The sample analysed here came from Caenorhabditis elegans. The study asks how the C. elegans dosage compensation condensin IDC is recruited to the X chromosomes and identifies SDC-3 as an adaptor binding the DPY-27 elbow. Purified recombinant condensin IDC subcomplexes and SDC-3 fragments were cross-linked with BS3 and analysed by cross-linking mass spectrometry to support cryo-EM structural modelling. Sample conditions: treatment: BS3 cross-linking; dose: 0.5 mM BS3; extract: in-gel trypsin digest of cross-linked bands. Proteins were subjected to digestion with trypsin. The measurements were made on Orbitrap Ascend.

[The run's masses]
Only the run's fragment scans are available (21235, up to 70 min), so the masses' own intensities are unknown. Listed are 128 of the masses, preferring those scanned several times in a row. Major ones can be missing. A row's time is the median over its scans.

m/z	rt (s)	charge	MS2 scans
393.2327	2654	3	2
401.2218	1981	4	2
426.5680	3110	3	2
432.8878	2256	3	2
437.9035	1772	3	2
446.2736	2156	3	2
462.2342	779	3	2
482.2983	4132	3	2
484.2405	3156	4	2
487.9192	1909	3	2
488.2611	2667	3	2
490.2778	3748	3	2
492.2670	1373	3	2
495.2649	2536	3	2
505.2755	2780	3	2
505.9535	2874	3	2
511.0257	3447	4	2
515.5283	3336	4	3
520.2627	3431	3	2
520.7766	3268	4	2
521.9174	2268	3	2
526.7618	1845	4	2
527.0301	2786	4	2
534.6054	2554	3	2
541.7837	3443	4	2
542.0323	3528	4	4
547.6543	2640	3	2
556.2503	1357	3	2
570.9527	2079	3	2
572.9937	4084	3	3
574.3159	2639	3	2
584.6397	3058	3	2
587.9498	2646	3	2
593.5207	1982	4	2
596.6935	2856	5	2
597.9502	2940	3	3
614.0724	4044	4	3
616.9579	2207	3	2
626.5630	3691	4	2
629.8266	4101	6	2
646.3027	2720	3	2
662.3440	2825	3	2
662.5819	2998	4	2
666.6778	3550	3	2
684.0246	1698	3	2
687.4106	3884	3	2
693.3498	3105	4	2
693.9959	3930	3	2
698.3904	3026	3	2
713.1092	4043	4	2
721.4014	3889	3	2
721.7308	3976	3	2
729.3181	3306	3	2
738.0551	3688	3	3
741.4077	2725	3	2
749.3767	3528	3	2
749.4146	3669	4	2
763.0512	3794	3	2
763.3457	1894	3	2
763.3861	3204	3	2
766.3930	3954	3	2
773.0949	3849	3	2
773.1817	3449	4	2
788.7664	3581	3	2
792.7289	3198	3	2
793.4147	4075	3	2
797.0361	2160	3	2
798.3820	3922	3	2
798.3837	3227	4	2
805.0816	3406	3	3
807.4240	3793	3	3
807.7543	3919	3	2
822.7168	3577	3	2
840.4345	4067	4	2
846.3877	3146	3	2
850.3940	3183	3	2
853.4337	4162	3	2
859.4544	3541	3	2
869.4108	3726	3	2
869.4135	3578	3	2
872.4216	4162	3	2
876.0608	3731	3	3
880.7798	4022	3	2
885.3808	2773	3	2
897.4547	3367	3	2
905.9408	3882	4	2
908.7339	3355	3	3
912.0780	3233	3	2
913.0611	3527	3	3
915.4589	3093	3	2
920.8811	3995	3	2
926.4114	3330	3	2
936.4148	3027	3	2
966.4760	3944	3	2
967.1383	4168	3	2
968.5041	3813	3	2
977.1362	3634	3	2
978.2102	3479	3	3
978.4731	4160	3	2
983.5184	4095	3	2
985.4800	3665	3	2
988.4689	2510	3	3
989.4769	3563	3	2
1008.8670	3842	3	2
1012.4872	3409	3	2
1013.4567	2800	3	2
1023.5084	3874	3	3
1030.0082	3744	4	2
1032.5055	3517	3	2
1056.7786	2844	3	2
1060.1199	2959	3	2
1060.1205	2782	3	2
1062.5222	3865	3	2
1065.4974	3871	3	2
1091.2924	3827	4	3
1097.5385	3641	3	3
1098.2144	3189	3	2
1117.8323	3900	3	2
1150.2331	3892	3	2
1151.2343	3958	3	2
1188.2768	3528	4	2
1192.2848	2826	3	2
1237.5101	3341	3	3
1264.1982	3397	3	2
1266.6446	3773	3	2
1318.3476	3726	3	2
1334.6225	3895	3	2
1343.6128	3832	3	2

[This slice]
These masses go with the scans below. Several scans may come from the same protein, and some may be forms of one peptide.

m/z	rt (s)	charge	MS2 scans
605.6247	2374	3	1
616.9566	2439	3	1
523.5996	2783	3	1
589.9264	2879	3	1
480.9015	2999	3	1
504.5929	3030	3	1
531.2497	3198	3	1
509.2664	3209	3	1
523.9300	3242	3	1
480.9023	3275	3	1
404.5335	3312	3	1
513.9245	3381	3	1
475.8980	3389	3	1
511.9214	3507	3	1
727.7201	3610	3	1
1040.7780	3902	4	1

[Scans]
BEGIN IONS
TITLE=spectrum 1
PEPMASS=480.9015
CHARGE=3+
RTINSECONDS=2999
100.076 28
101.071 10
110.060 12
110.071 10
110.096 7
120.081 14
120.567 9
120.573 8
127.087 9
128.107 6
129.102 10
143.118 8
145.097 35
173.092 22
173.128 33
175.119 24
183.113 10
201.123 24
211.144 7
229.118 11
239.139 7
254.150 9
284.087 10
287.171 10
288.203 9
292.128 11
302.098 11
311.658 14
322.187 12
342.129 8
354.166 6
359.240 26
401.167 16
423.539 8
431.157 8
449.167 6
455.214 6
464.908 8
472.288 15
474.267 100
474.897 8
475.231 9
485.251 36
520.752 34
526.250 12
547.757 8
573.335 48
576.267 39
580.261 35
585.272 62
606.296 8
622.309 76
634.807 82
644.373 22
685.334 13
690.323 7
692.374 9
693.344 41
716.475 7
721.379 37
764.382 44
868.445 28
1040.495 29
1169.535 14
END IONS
Explained peaks:
175.119 → y1 +R
322.187 → y2 +F
485.251 → y3 +Y
622.309 → y4 +H
311.658 → y4(2+)
721.379 → y5 +V
868.445 → y6 +F
1040.495 → y7 +D(+57.02)
520.752 → y7(2+)
1169.535 → y8 +E
585.272 → y8(2+)
634.807 → y9(2+) +V
423.539 → y9(3+)
685.334 → y10(2+) +T
173.092 → b2 +AT
576.267 → y8-H2O(2+)
254.150 → b3-H2O
145.097 → a2
474.897 → p-H2O(3+)
475.231 → p-NH3(3+)
173.128 → TV-CO internal
183.113 → TV-H2O internal
201.123 → TV internal
229.118 → VE internal
284.087 → ED(+57.02)-H2O internal
302.098 → ED(+57.02) internal
401.167 → VED(+57.02) internal
431.157 → ED(+57.02)F-H2O internal
449.167 → ED(+57.02)F internal
110.071 → imm(H)
120.081 → imm(F)
Assignment: ATVED(+57.02)FVHYFR
Certainty: fair
Source protein: Condensin complex subunit dpy-26 (dpy-26, G5EGE9), if the peptide is right

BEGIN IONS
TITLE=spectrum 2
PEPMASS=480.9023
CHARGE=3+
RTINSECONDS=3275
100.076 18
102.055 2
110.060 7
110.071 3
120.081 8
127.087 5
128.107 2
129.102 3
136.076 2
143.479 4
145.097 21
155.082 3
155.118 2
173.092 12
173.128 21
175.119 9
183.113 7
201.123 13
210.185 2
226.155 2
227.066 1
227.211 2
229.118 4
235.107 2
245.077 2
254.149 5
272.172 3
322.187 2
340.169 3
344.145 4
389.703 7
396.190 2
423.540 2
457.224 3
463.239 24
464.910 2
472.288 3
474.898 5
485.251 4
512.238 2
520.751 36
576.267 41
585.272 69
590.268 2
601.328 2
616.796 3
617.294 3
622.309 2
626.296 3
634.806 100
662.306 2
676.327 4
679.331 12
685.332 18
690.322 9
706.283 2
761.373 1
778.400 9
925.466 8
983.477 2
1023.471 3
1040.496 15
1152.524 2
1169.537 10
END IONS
Explained peaks:
175.119 → y1 +R
322.187 → y2 +F
485.251 → y3 +Y
679.331 → y4 +H(+57.02)
340.169 → y4(2+)
778.400 → y5 +V
389.703 → y5(2+)
925.466 → y6 +F
463.239 → y6(2+)
1040.496 → y7 +D
520.751 → y7(2+)
1169.537 → y8 +E
585.272 → y8(2+)
634.806 → y9(2+) +V
423.540 → y9(3+)
685.332 → y10(2+) +T
457.224 → y10(3+)
173.092 → b2 +AT
662.306 → y4-NH3
761.373 → y5-NH3
1023.471 → y7-NH3
512.238 → y7-NH3(2+)
576.267 → y8-H2O(2+)
626.296 → y9-NH3(2+)
676.327 → y10-H2O(2+)
155.082 → b2-H2O
254.149 → b3-H2O
145.097 → a2
474.898 → p-H2O(3+)
173.128 → TV-CO internal
183.113 → TV-H2O internal
201.123 → TV internal
227.066 → ED-H2O internal
229.118 → VE internal
245.077 → ED internal
344.145 → VED internal
102.055 → imm(E)
110.071 → imm(H)
120.081 → imm(F)
136.076 → imm(Y)
Assignment: ATVEDFVH(+57.02)YFR
Certainty: good
Source protein: Condensin complex subunit dpy-26 (dpy-26, G5EGE9)

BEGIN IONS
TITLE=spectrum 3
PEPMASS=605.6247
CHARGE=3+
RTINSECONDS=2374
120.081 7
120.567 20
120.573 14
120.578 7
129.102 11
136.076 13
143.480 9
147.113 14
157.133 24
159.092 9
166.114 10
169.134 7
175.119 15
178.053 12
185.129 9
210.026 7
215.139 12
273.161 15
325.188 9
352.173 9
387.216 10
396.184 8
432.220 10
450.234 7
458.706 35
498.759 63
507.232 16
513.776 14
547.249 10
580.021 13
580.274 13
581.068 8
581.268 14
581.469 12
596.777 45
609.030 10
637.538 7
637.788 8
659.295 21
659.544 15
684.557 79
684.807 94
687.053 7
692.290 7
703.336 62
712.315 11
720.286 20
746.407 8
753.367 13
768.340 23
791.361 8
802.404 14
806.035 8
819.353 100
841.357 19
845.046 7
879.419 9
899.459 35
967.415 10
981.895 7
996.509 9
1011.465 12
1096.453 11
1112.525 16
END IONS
Explained peaks:
175.119 → y1 +R
432.220 → y3 +QE
547.249 → y4 +D
703.336 → y6 +VG
352.173 → y6(2+)
802.404 → y7 +V
899.459 → y8 +P
450.234 → y8(2+)
996.509 → y9 +P
498.759 → y9(2+)
720.286 → b6
819.353 → b7 +V
458.706 → b8(2+) +P
507.232 → b9(2+) +P
1112.525 → b10 +V
692.290 → a6
791.361 → a7
159.092 → imm(W)
Assignment: ND(-18.01)NAHWVPPVVGDQER
Certainty: fair
Source protein: Condensin complex subunit dpy-26 (dpy-26, G5EGE9), if the peptide is right

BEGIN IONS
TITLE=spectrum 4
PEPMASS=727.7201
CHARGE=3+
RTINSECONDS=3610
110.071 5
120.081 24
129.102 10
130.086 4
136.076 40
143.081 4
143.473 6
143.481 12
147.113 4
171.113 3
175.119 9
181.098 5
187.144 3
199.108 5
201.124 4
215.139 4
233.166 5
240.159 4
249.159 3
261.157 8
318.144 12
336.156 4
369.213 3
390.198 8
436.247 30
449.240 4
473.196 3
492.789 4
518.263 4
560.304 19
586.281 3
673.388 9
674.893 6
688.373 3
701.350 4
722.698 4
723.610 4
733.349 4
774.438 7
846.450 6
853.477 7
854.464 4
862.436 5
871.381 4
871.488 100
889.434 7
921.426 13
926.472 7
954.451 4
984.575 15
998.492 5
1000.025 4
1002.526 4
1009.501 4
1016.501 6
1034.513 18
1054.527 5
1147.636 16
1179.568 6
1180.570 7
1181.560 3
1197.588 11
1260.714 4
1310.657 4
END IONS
Explained peaks:
147.113 → y1 +K
261.157 → y2 +N
390.198 → y3 +E
560.304 → y5 +GI
673.388 → y6 +L
774.438 → y7 +T
871.488 → y8 +P
436.247 → y8(2+)
984.575 → y9 +L
492.789 → y9(2+)
1147.636 → y10 +Y
1260.714 → y11 +L
336.156 → b3 +STF
449.240 → b4 +L
921.426 → b8
1034.513 → b9 +L
1197.588 → b10 +Y
1310.657 → b11 +L
129.102 → y1-H2O
130.086 → y1-NH3
853.477 → y8-H2O
854.464 → y8-NH3
318.144 → b3-H2O
518.263 → b5-H2O
1016.501 → b9-H2O
1179.568 → b10-H2O
171.113 → LG internal
181.098 → PT-H2O internal
187.144 → TL-CO internal
199.108 → PT internal
201.124 → LS internal
215.139 → TL internal
369.213 → PTLG internal
473.196 → SEQQ internal
120.081 → imm(F)
136.076 → imm(Y)
1180.570 → b10-H2O M+1
Assignment: STFLSEQQLYLPTLGIENK
Certainty: firm
Source protein: Condensin complex subunit dpy-26 (dpy-26, G5EGE9)

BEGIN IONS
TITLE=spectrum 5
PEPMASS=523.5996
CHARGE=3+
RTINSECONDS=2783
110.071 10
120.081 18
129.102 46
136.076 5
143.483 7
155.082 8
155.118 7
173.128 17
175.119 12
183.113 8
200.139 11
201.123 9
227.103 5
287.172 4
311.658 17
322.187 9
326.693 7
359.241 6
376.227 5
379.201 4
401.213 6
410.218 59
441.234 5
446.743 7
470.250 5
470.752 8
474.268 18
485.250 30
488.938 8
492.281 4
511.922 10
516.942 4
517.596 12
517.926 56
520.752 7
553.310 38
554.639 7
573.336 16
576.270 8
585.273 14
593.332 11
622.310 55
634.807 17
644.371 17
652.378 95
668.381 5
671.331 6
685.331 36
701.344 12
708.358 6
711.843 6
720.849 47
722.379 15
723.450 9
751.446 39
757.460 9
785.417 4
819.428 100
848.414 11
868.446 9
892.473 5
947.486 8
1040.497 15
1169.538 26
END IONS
Relative to scan 2, this peptide measures about 128.09 Da heavier. Shared peaks include that scan's y2, y3, y7, y7(2+), y8, y8(2+), y9(2+) and y10(2+).
Explained peaks:
175.119 → y1 +R
322.187 → y2 +F
485.250 → y3 +Y
622.310 → y4 +H
311.658 → y4(2+)
868.446 → y6 +FV
1040.497 → y7 +D(+57.02)
520.752 → y7(2+)
1169.538 → y8 +E
585.273 → y8(2+)
634.807 → y9(2+) +V
685.331 → y10(2+) +T
720.849 → y11(2+) +A
200.139 → b2 +KA
701.344 → b6
848.414 → b7 +F
947.486 → b8 +V
576.270 → y8-H2O(2+)
711.843 → y11-H2O(2+)
183.113 → b2-NH3
517.596 → p-H2O(3+)
517.926 → p-NH3(3+)
173.128 → TV-CO internal
201.123 → TV internal
110.071 → imm(H)
120.081 → imm(F)
136.076 → imm(Y)
Assignment: KATVED(+57.02)FVHYFR
Certainty: good
Source protein: Condensin complex subunit dpy-26 (dpy-26, G5EGE9)

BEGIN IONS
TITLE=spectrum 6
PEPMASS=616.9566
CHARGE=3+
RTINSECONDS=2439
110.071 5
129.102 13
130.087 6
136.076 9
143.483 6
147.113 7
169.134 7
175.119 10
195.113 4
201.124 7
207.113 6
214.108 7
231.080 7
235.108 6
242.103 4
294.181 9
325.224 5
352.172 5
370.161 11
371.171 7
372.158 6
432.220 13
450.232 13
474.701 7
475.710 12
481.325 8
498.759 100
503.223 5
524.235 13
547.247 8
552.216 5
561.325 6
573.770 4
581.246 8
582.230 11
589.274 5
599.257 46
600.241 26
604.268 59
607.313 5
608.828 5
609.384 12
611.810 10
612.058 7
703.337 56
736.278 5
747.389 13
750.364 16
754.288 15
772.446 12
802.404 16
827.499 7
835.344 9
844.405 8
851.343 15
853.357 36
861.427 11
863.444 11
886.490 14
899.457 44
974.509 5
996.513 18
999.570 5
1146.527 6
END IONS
Explained peaks:
175.119 → y1 +R
432.220 → y3 +QE
547.247 → y4 +D
604.268 → y5 +G
703.337 → y6 +V
352.172 → y6(2+)
802.404 → y7 +V
899.457 → y8 +P
450.232 → y8(2+)
996.513 → y9 +P
498.759 → y9(2+)
552.216 → b5
754.288 → b6 +W(+15.99)
853.357 → b7 +V
475.710 → b8(2+) +P
524.235 → b9(2+) +P
1146.527 → b10 +V
573.770 → b10(2+)
736.278 → b6-H2O
835.344 → b7-H2O
195.113 → PP internal
294.181 → VPP internal
110.071 → imm(H)
Assignment: NDNAHW(+15.99)VPPVVGDQER
Certainty: good
Source protein: Condensin complex subunit dpy-26 (dpy-26, G5EGE9)

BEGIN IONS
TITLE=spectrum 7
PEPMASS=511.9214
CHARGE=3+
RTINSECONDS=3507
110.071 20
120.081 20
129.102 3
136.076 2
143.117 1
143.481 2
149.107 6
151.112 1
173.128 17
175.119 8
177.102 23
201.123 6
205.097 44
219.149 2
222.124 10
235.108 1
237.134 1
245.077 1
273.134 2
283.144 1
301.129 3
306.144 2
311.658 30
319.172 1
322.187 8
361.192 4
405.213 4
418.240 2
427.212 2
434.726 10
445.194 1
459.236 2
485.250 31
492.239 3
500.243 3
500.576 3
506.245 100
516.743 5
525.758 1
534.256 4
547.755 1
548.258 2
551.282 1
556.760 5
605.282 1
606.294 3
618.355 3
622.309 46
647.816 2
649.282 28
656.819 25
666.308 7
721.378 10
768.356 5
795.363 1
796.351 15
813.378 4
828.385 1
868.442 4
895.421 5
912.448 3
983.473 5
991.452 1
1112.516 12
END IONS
Explained peaks: none
Assignment: unknown

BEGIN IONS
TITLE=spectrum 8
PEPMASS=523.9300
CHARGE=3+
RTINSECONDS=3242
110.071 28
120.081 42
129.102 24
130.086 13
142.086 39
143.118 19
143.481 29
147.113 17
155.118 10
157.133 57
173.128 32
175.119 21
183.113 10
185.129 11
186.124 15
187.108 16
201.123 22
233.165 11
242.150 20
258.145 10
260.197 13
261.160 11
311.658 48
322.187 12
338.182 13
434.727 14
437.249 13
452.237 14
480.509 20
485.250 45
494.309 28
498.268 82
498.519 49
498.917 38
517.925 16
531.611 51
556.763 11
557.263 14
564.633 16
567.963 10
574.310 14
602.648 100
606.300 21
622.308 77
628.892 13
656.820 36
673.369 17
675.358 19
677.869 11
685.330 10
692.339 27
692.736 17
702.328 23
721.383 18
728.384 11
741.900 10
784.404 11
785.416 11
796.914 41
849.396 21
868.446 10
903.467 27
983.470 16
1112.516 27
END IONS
Compared with scan 5, the neutral mass is about 0.99 Da heavier. Shared peaks include that scan's y1, y2, y3, y4, y4(2+) and y6. Moved by the same mass: scan 5's b6 to 702.328, b7 to 849.396.
Explained peaks:
175.119 → y1 +R
322.187 → y2 +F
485.250 → y3 +Y
622.308 → y4 +H
311.658 → y4(2+)
721.383 → y5 +V
868.446 → y6 +F
434.727 → y6(2+)
983.470 → y7 +D
1112.516 → y8 +E
556.763 → y8(2+)
606.300 → y9(2+) +V
656.820 → y10(2+) +T
692.339 → y11(2+) +A
258.145 → b2 +K(+58.01)A
702.328 → b6
849.396 → b7 +F
517.925 → p-H2O(3+)
110.071 → imm(H)
120.081 → imm(F)
557.263 → y8(2+) M+1
Assignment: K(+58.01)ATVEDFVHYFR
Certainty: fair
Source protein: Condensin complex subunit dpy-26 (dpy-26, G5EGE9), if the peptide is right

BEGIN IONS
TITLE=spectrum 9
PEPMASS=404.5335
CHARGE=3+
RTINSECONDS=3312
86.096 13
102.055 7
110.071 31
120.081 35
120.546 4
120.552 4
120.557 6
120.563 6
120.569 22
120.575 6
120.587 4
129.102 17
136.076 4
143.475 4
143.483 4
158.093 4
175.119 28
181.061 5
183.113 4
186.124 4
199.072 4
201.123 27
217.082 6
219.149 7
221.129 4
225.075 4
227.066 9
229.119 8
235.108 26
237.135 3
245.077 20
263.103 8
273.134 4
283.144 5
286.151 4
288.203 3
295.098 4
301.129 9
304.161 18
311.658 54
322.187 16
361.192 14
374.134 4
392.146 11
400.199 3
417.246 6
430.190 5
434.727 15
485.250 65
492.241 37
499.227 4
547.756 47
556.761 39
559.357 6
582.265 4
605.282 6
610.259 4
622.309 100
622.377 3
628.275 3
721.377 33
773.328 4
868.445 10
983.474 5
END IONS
Relative to scan 2, the neutral mass is about 229.11 Da lighter. Recurring here: that scan's y1, y2 and y3.
Explained peaks:
175.119 → y1 +R
322.187 → y2 +F
485.250 → y3 +Y
622.309 → y4 +H
311.658 → y4(2+)
721.377 → y5 +V
361.192 → y5(2+)
868.445 → y6 +F
434.727 → y6(2+)
983.474 → y7 +D
492.241 → y7(2+)
556.761 → y8(2+) +E
229.119 → b2 +VE
158.093 → y1-NH3
605.282 → y4-NH3
547.756 → y8-H2O(2+)
201.123 → a2
217.082 → ED-CO internal
227.066 → ED-H2O internal
235.108 → DF-CO internal
237.135 → VH internal
245.077 → ED internal
263.103 → DF internal
273.134 → HY-CO internal
301.129 → HY internal
374.134 → EDF-H2O internal
392.146 → EDF internal
400.199 → VHY internal
499.227 → DFVH internal
102.055 → imm(E)
110.071 → imm(H)
120.081 → imm(F)
136.076 → imm(Y)
Assignment: VEDFVHYFR
Certainty: firm
Source protein: Condensin complex subunit dpy-26 (dpy-26, G5EGE9)

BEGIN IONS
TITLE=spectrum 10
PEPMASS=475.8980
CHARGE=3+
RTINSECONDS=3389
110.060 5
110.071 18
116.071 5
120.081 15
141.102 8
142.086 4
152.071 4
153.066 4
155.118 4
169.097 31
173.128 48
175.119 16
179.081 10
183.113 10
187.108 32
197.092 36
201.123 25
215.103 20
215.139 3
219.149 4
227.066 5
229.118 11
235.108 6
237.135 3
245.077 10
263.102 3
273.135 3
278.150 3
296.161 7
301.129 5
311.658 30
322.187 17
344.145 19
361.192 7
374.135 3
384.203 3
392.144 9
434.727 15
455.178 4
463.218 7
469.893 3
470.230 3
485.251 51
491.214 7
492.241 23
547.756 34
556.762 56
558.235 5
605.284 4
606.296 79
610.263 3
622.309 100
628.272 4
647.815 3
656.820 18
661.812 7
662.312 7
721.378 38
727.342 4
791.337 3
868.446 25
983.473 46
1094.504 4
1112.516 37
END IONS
Compared with scan 2, this peptide measures about 15.01 Da lighter. Shared peaks include scan 2's y1, y2 and y3.
Explained peaks:
175.119 → y1 +R
322.187 → y2 +F
485.251 → y3 +Y
622.309 → y4 +H
311.658 → y4(2+)
721.378 → y5 +V
361.192 → y5(2+)
868.446 → y6 +F
434.727 → y6(2+)
983.473 → y7 +D
492.241 → y7(2+)
1112.516 → y8 +E
556.762 → y8(2+)
606.296 → y9(2+) +V
656.820 → y10(2+) +T
215.103 → b2 +(+42.01)-AT
558.235 → b5 +VED
605.284 → y4-NH3
1094.504 → y8-H2O
547.756 → y8-H2O(2+)
647.815 → y10-H2O(2+)
197.092 → b2-H2O
296.161 → b3-H2O
187.108 → a2
469.893 → p-H2O(3+)
173.128 → TV-CO internal
183.113 → TV-H2O internal
201.123 → TV internal
227.066 → ED-H2O internal
229.118 → VE internal
235.108 → DF-CO internal
237.135 → VH internal
245.077 → ED internal
263.102 → DF internal
273.135 → HY-CO internal
301.129 → HY internal
344.145 → VED internal
374.135 → EDF-H2O internal
384.203 → FVH internal
392.144 → EDF internal
491.214 → VEDF internal
110.071 → imm(H)
120.081 → imm(F)
470.230 → p-H2O(3+) M+1
Assignment: (+42.01)-ATVEDFVHYFR
Certainty: good
Source protein: Condensin complex subunit dpy-26 (dpy-26, G5EGE9)

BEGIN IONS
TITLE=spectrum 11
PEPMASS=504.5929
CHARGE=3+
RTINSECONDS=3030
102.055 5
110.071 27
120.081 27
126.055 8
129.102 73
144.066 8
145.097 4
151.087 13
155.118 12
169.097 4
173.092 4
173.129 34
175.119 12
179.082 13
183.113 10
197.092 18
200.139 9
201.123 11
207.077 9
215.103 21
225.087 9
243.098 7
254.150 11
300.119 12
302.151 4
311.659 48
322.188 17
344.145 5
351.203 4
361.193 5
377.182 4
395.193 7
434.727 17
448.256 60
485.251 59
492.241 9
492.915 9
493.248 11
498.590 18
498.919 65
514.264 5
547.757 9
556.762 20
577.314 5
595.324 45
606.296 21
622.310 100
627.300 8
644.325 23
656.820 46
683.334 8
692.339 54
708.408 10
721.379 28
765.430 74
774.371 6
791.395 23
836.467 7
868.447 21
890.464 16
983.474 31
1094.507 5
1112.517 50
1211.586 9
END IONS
Against scan 5, this peptide measures about 57.02 Da lighter. Shared peaks include that scan's b2, y1, y2, y3, y4, y4(2+) and y6. Moved by the same mass, divided by the ion's charge: that scan's b6 to 644.325, b7 to 791.395, b8 to 890.464, y7 to 983.474, y7(2+) to 492.241.
Explained peaks:
175.119 → y1 +R
322.188 → y2 +F
485.251 → y3 +Y
622.310 → y4 +H
311.659 → y4(2+)
721.379 → y5 +V
361.193 → y5(2+)
868.447 → y6 +F
434.727 → y6(2+)
983.474 → y7 +D
492.241 → y7(2+)
1112.517 → y8 +E
556.762 → y8(2+)
1211.586 → y9 +V
606.296 → y9(2+)
656.820 → y10(2+) +T
692.339 → y11(2+) +A
200.139 → b2 +KA
644.325 → b6
791.395 → b7 +F
890.464 → b8 +V
514.264 → b9(2+) +H
1094.507 → y8-H2O
547.757 → y8-H2O(2+)
683.334 → y11-H2O(2+)
183.113 → b2-NH3
627.300 → b6-NH3
774.371 → b7-NH3
498.590 → p-H2O(3+)
498.919 → p-NH3(3+)
145.097 → AT-CO internal
173.092 → AT internal
173.129 → TV-CO internal
201.123 → TV internal
344.145 → VED internal
102.055 → imm(E)
110.071 → imm(H)
120.081 → imm(F)
Assignment: KATVEDFVHYFR
Certainty: firm
Source protein: Condensin complex subunit dpy-26 (dpy-26, G5EGE9)

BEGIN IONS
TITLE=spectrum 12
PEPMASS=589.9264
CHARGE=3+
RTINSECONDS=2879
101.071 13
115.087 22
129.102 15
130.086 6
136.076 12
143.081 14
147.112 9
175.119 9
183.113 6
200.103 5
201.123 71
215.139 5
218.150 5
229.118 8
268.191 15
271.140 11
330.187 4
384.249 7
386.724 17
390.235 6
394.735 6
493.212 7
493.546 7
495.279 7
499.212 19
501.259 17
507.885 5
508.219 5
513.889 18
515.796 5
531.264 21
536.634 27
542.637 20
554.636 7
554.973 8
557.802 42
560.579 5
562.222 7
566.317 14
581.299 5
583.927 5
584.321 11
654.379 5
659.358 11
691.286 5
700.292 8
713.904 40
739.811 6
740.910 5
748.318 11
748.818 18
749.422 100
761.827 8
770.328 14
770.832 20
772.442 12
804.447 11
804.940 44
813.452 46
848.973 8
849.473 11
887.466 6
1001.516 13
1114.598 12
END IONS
Explained peaks:
147.112 → y1 +K
218.150 → y2 +A
390.235 → y4 +TA
394.735 → y7(2+) +REI
515.796 → y9(2+) +IE
770.328 → y13(2+)
513.889 → y13(3+)
229.118 → b2 +DI
129.102 → y1-H2O
130.086 → y1-NH3
201.123 → a2
583.927 → p-H2O(3+)
770.832 → y13(2+) M+1
Assignment: DIPDDEIEREITAAK with an iron(III) ion in place of three protons (+52.911 Da) (unlocalised)
Certainty: tentative
Source protein: Condensin complex subunit dpy-26 (dpy-26, G5EGE9), if the peptide is right

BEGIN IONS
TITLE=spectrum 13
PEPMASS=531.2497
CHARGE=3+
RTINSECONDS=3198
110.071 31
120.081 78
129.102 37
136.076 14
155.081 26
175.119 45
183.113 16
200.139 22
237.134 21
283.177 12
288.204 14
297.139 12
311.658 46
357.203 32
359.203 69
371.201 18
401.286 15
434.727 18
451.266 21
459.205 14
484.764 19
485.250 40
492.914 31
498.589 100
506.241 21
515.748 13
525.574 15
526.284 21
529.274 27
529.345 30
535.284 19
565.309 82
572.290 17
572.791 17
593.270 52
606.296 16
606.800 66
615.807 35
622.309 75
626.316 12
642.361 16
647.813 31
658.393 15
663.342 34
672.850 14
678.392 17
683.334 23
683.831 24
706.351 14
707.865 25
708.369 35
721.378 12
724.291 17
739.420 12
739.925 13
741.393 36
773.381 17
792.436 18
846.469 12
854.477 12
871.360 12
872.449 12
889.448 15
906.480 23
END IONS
Against scan 5, this peptide measures about 22.95 Da heavier. Shared peaks include scan 5's b2, y1, y3, y4 and y4(2+). Shifted by that mass: scan 5's b6 to 724.291, b7 to 871.360.
Explained peaks:
175.119 → y1 +R
485.250 → y3 +YF
622.309 → y4 +H
311.658 → y4(2+)
721.378 → y5 +V
434.727 → y6(2+) +F
606.296 → y9(2+) +VED
200.139 → b2 +KA
724.291 → b6
871.360 → b7 +F
647.813 → y10-H3PO4(2+)
683.334 → y11-H3PO4(2+)
183.113 → b2-NH3
283.177 → b3-H3PO4
626.316 → b6-H3PO4
773.381 → b7-H3PO4
872.449 → b8-H3PO4
498.589 → p-H3PO4(3+)
525.574 → p-NH3(3+)
110.071 → imm(H)
120.081 → imm(F)
136.076 → imm(Y)
683.831 → y11-H3PO4(2+) M+1
Assignment: KAT(+79.97)VEDFVHYFR
Certainty: firm
Source protein: Condensin complex subunit dpy-26 (dpy-26, G5EGE9)

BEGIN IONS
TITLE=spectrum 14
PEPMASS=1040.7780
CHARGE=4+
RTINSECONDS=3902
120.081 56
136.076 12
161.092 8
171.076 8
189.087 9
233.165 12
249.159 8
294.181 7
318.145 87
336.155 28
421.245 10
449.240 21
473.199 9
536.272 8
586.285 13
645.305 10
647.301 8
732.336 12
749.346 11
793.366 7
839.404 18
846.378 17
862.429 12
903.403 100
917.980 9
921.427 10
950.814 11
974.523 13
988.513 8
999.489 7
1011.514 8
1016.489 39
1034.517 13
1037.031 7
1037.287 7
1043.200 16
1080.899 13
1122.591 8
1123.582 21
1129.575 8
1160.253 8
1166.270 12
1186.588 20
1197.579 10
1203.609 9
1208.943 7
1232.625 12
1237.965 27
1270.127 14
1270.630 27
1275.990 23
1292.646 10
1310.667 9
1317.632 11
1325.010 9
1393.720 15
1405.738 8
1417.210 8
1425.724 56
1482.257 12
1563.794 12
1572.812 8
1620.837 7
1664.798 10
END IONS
Against scan 4, the neutral mass is about 1978.94 Da heavier. The peaks in common include scan 4's b3, b4, b8, b9, b10 and b11. Moved by the same mass, divided by the ion's charge: scan 4's y8(2+) to 1425.724 (y26(2+) here), y9(2+) to 1482.257 (y27(2+) here).
Explained peaks:
294.181 → y2 +FK
645.305 → y5 +GM(+15.99)F
732.336 → y6 +S
846.378 → y7 +N
903.403 → y8 +G
1016.489 → y9 +L
1129.575 → y10 +L
1186.588 → y11 +G
1317.632 → y12 +M
1664.798 → y15 +AFE
999.489 → y18(2+) +PHV
1270.127 → y23(2+)
1425.724 → y26(2+) +PTL
950.814 → y26(3+)
1482.257 → y27(2+) +L
988.513 → y27(3+)
1563.794 → y28(2+) +Y
1208.943 → y32(3+)
1237.965 → y33(3+) +S
189.087 → b2 +ST
336.155 → b3 +F
449.240 → b4 +L
536.272 → b5 +S
793.366 → b7 +EQ
921.427 → b8 +Q
1034.517 → b9 +L
1197.579 → b10 +Y
1310.667 → b11 +L
1572.812 → b28(2+)
839.404 → y8-CH4SO
1122.591 → y11-CH4SO
1232.625 → y22-H2O(2+)
1393.720 → y26-CH4SO(2+)
1417.210 → y26-NH3(2+)
171.076 → b2-H2O
318.145 → b3-H2O
647.301 → b6-H2O
1292.646 → b11-H2O
1620.837 → b29-NH3(2+)
161.092 → a2
421.245 → a4
473.199 → SEQQ internal
120.081 → imm(F)
136.076 → imm(Y)
1270.630 → y23(2+) M+1
Assignment: STFLSEQQLYLPTLGIENKPHVAFEMGLLGNSGM(+15.99)FFK
Certainty: firm
Source protein: Condensin complex subunit dpy-26 (dpy-26, G5EGE9)

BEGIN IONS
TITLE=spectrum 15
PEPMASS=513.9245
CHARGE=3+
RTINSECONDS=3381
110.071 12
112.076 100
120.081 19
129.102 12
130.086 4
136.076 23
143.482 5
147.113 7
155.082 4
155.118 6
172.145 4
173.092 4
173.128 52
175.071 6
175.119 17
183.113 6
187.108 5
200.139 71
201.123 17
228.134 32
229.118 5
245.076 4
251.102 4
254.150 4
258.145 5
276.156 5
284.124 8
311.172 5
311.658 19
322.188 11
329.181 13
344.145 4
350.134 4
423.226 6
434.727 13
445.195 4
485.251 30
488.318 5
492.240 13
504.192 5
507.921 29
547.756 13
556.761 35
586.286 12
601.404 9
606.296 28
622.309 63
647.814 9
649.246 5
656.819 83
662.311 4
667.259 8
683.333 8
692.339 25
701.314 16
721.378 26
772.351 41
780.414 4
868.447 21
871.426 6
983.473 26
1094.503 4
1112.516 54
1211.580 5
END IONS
Relative to scan 11, this peptide measures about 27.99 Da heavier. Recurring here: scan 11's y7, y7(2+), y8, y8(2+), y9, y9(2+), y10(2+) and y11(2+). Moved by the same mass: scan 11's b2 to 228.134.
Explained peaks:
175.119 → y1 +R
322.188 → y2 +F
485.251 → y3 +Y
622.309 → y4 +H
311.658 → y4(2+)
721.378 → y5 +V
868.447 → y6 +F
434.727 → y6(2+)
983.473 → y7 +D
492.240 → y7(2+)
1112.516 → y8 +E
556.761 → y8(2+)
1211.580 → y9 +V
606.296 → y9(2+)
656.819 → y10(2+) +T
692.339 → y11(2+) +A
228.134 → b2 +K(+27.99)A
329.181 → b3 +T
683.333 → b11(2+)
1094.503 → y8-H2O
547.756 → y8-H2O(2+)
647.814 → y10-H2O(2+)
311.172 → b3-H2O
129.102 → a1
200.139 → a2
507.921 → p-H2O(3+)
155.082 → AT-H2O internal
173.092 → AT internal
173.128 → TV-CO internal
183.113 → TV-H2O internal
201.123 → TV internal
229.118 → VE internal
245.076 → ED internal
344.145 → VED internal
445.195 → TVED internal
110.071 → imm(H)
120.081 → imm(F)
136.076 → imm(Y)
Assignment: K(+27.99)ATVEDFVHYFR
Certainty: good
Source protein: Condensin complex subunit dpy-26 (dpy-26, G5EGE9)

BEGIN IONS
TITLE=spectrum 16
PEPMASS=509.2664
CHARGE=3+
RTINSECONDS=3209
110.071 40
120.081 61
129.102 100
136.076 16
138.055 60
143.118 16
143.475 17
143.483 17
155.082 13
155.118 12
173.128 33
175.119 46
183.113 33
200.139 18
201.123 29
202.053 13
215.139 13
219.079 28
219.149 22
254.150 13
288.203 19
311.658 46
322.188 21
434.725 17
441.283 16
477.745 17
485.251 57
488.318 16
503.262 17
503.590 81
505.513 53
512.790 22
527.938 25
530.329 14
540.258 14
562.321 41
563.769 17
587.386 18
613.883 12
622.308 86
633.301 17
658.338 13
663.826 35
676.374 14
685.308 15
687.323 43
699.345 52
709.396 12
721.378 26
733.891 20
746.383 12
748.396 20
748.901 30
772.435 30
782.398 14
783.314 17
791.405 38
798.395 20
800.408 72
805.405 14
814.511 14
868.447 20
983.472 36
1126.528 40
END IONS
Compared with scan 11, the neutral mass is about 14.02 Da heavier. Shared peaks include that scan's y2, y3, y4, y4(2+), y5, y6, y6(2+) and y7. Shifted by that mass, divided by the ion's charge: scan 11's b6 to 658.338, b7 to 805.405, y8 to 1126.528, y8(2+) to 563.769, y10(2+) to 663.826.
Explained peaks:
175.119 → y1 +R
322.188 → y2 +F
485.251 → y3 +Y
622.308 → y4 +H
311.658 → y4(2+)
721.378 → y5 +V
868.447 → y6 +F
434.725 → y6(2+)
983.472 → y7 +D
1126.528 → y8 +E(+14.02)
563.769 → y8(2+)
663.826 → y10(2+) +TV
699.345 → y11(2+) +A
200.139 → b2 +KA
658.338 → b6
805.405 → b7 +F
183.113 → b2-NH3
503.262 → p-H2O(3+)
503.590 → p-NH3(3+)
173.128 → TV-CO internal
201.123 → TV internal
110.071 → imm(H)
120.081 → imm(F)
136.076 → imm(Y)
Assignment: KATVE(+14.02)DFVHYFR
Certainty: good
Source protein: Condensin complex subunit dpy-26 (dpy-26, G5EGE9)

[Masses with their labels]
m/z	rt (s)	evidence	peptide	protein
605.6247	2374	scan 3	ND(-18.01)NAHWVPPVVGDQER (uncertain)	dpy-26, if the peptide is right
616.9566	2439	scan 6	NDNAHW(+15.99)VPPVVGDQER	dpy-26
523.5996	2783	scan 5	KATVED(+57.02)FVHYFR	dpy-26
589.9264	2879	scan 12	DIPDDEIEREITAAK and an iron(III) ion in place of three protons (+52.911 Da), position not fixed by the fragments (only a guess)	dpy-26, if the peptide is right
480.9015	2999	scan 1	ATVED(+57.02)FVHYFR (uncertain)	dpy-26, if the peptide is right
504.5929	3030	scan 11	KATVEDFVHYFR	dpy-26
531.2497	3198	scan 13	KAT(+79.97)VEDFVHYFR	dpy-26
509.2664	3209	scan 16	KATVE(+14.02)DFVHYFR	dpy-26
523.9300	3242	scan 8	K(+58.01)ATVEDFVHYFR (uncertain)	dpy-26, if the peptide is right
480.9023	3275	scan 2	ATVEDFVH(+57.02)YFR	dpy-26
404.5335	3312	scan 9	VEDFVHYFR	dpy-26
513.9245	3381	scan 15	K(+27.99)ATVEDFVHYFR	dpy-26
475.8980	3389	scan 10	(+42.01)-ATVEDFVHYFR	dpy-26
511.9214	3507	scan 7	unassigned	-
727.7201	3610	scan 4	STFLSEQQLYLPTLGIENK	dpy-26
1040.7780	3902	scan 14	STFLSEQQLYLPTLGIENKPHVAFEMGLLGNSGM(+15.99)FFK	dpy-26

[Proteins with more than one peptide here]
- Scans 2, 4, 5, 6, 9, 10, 11, 13, 14, 15 and 16: 6 peptides of Condensin complex subunit dpy-26 (dpy-26, G5EGE9). These scans cover residues 750-765, 784-795 and 819-855 of its 1263 residues. Scans 1, 3, 8 and 12 may belong here too.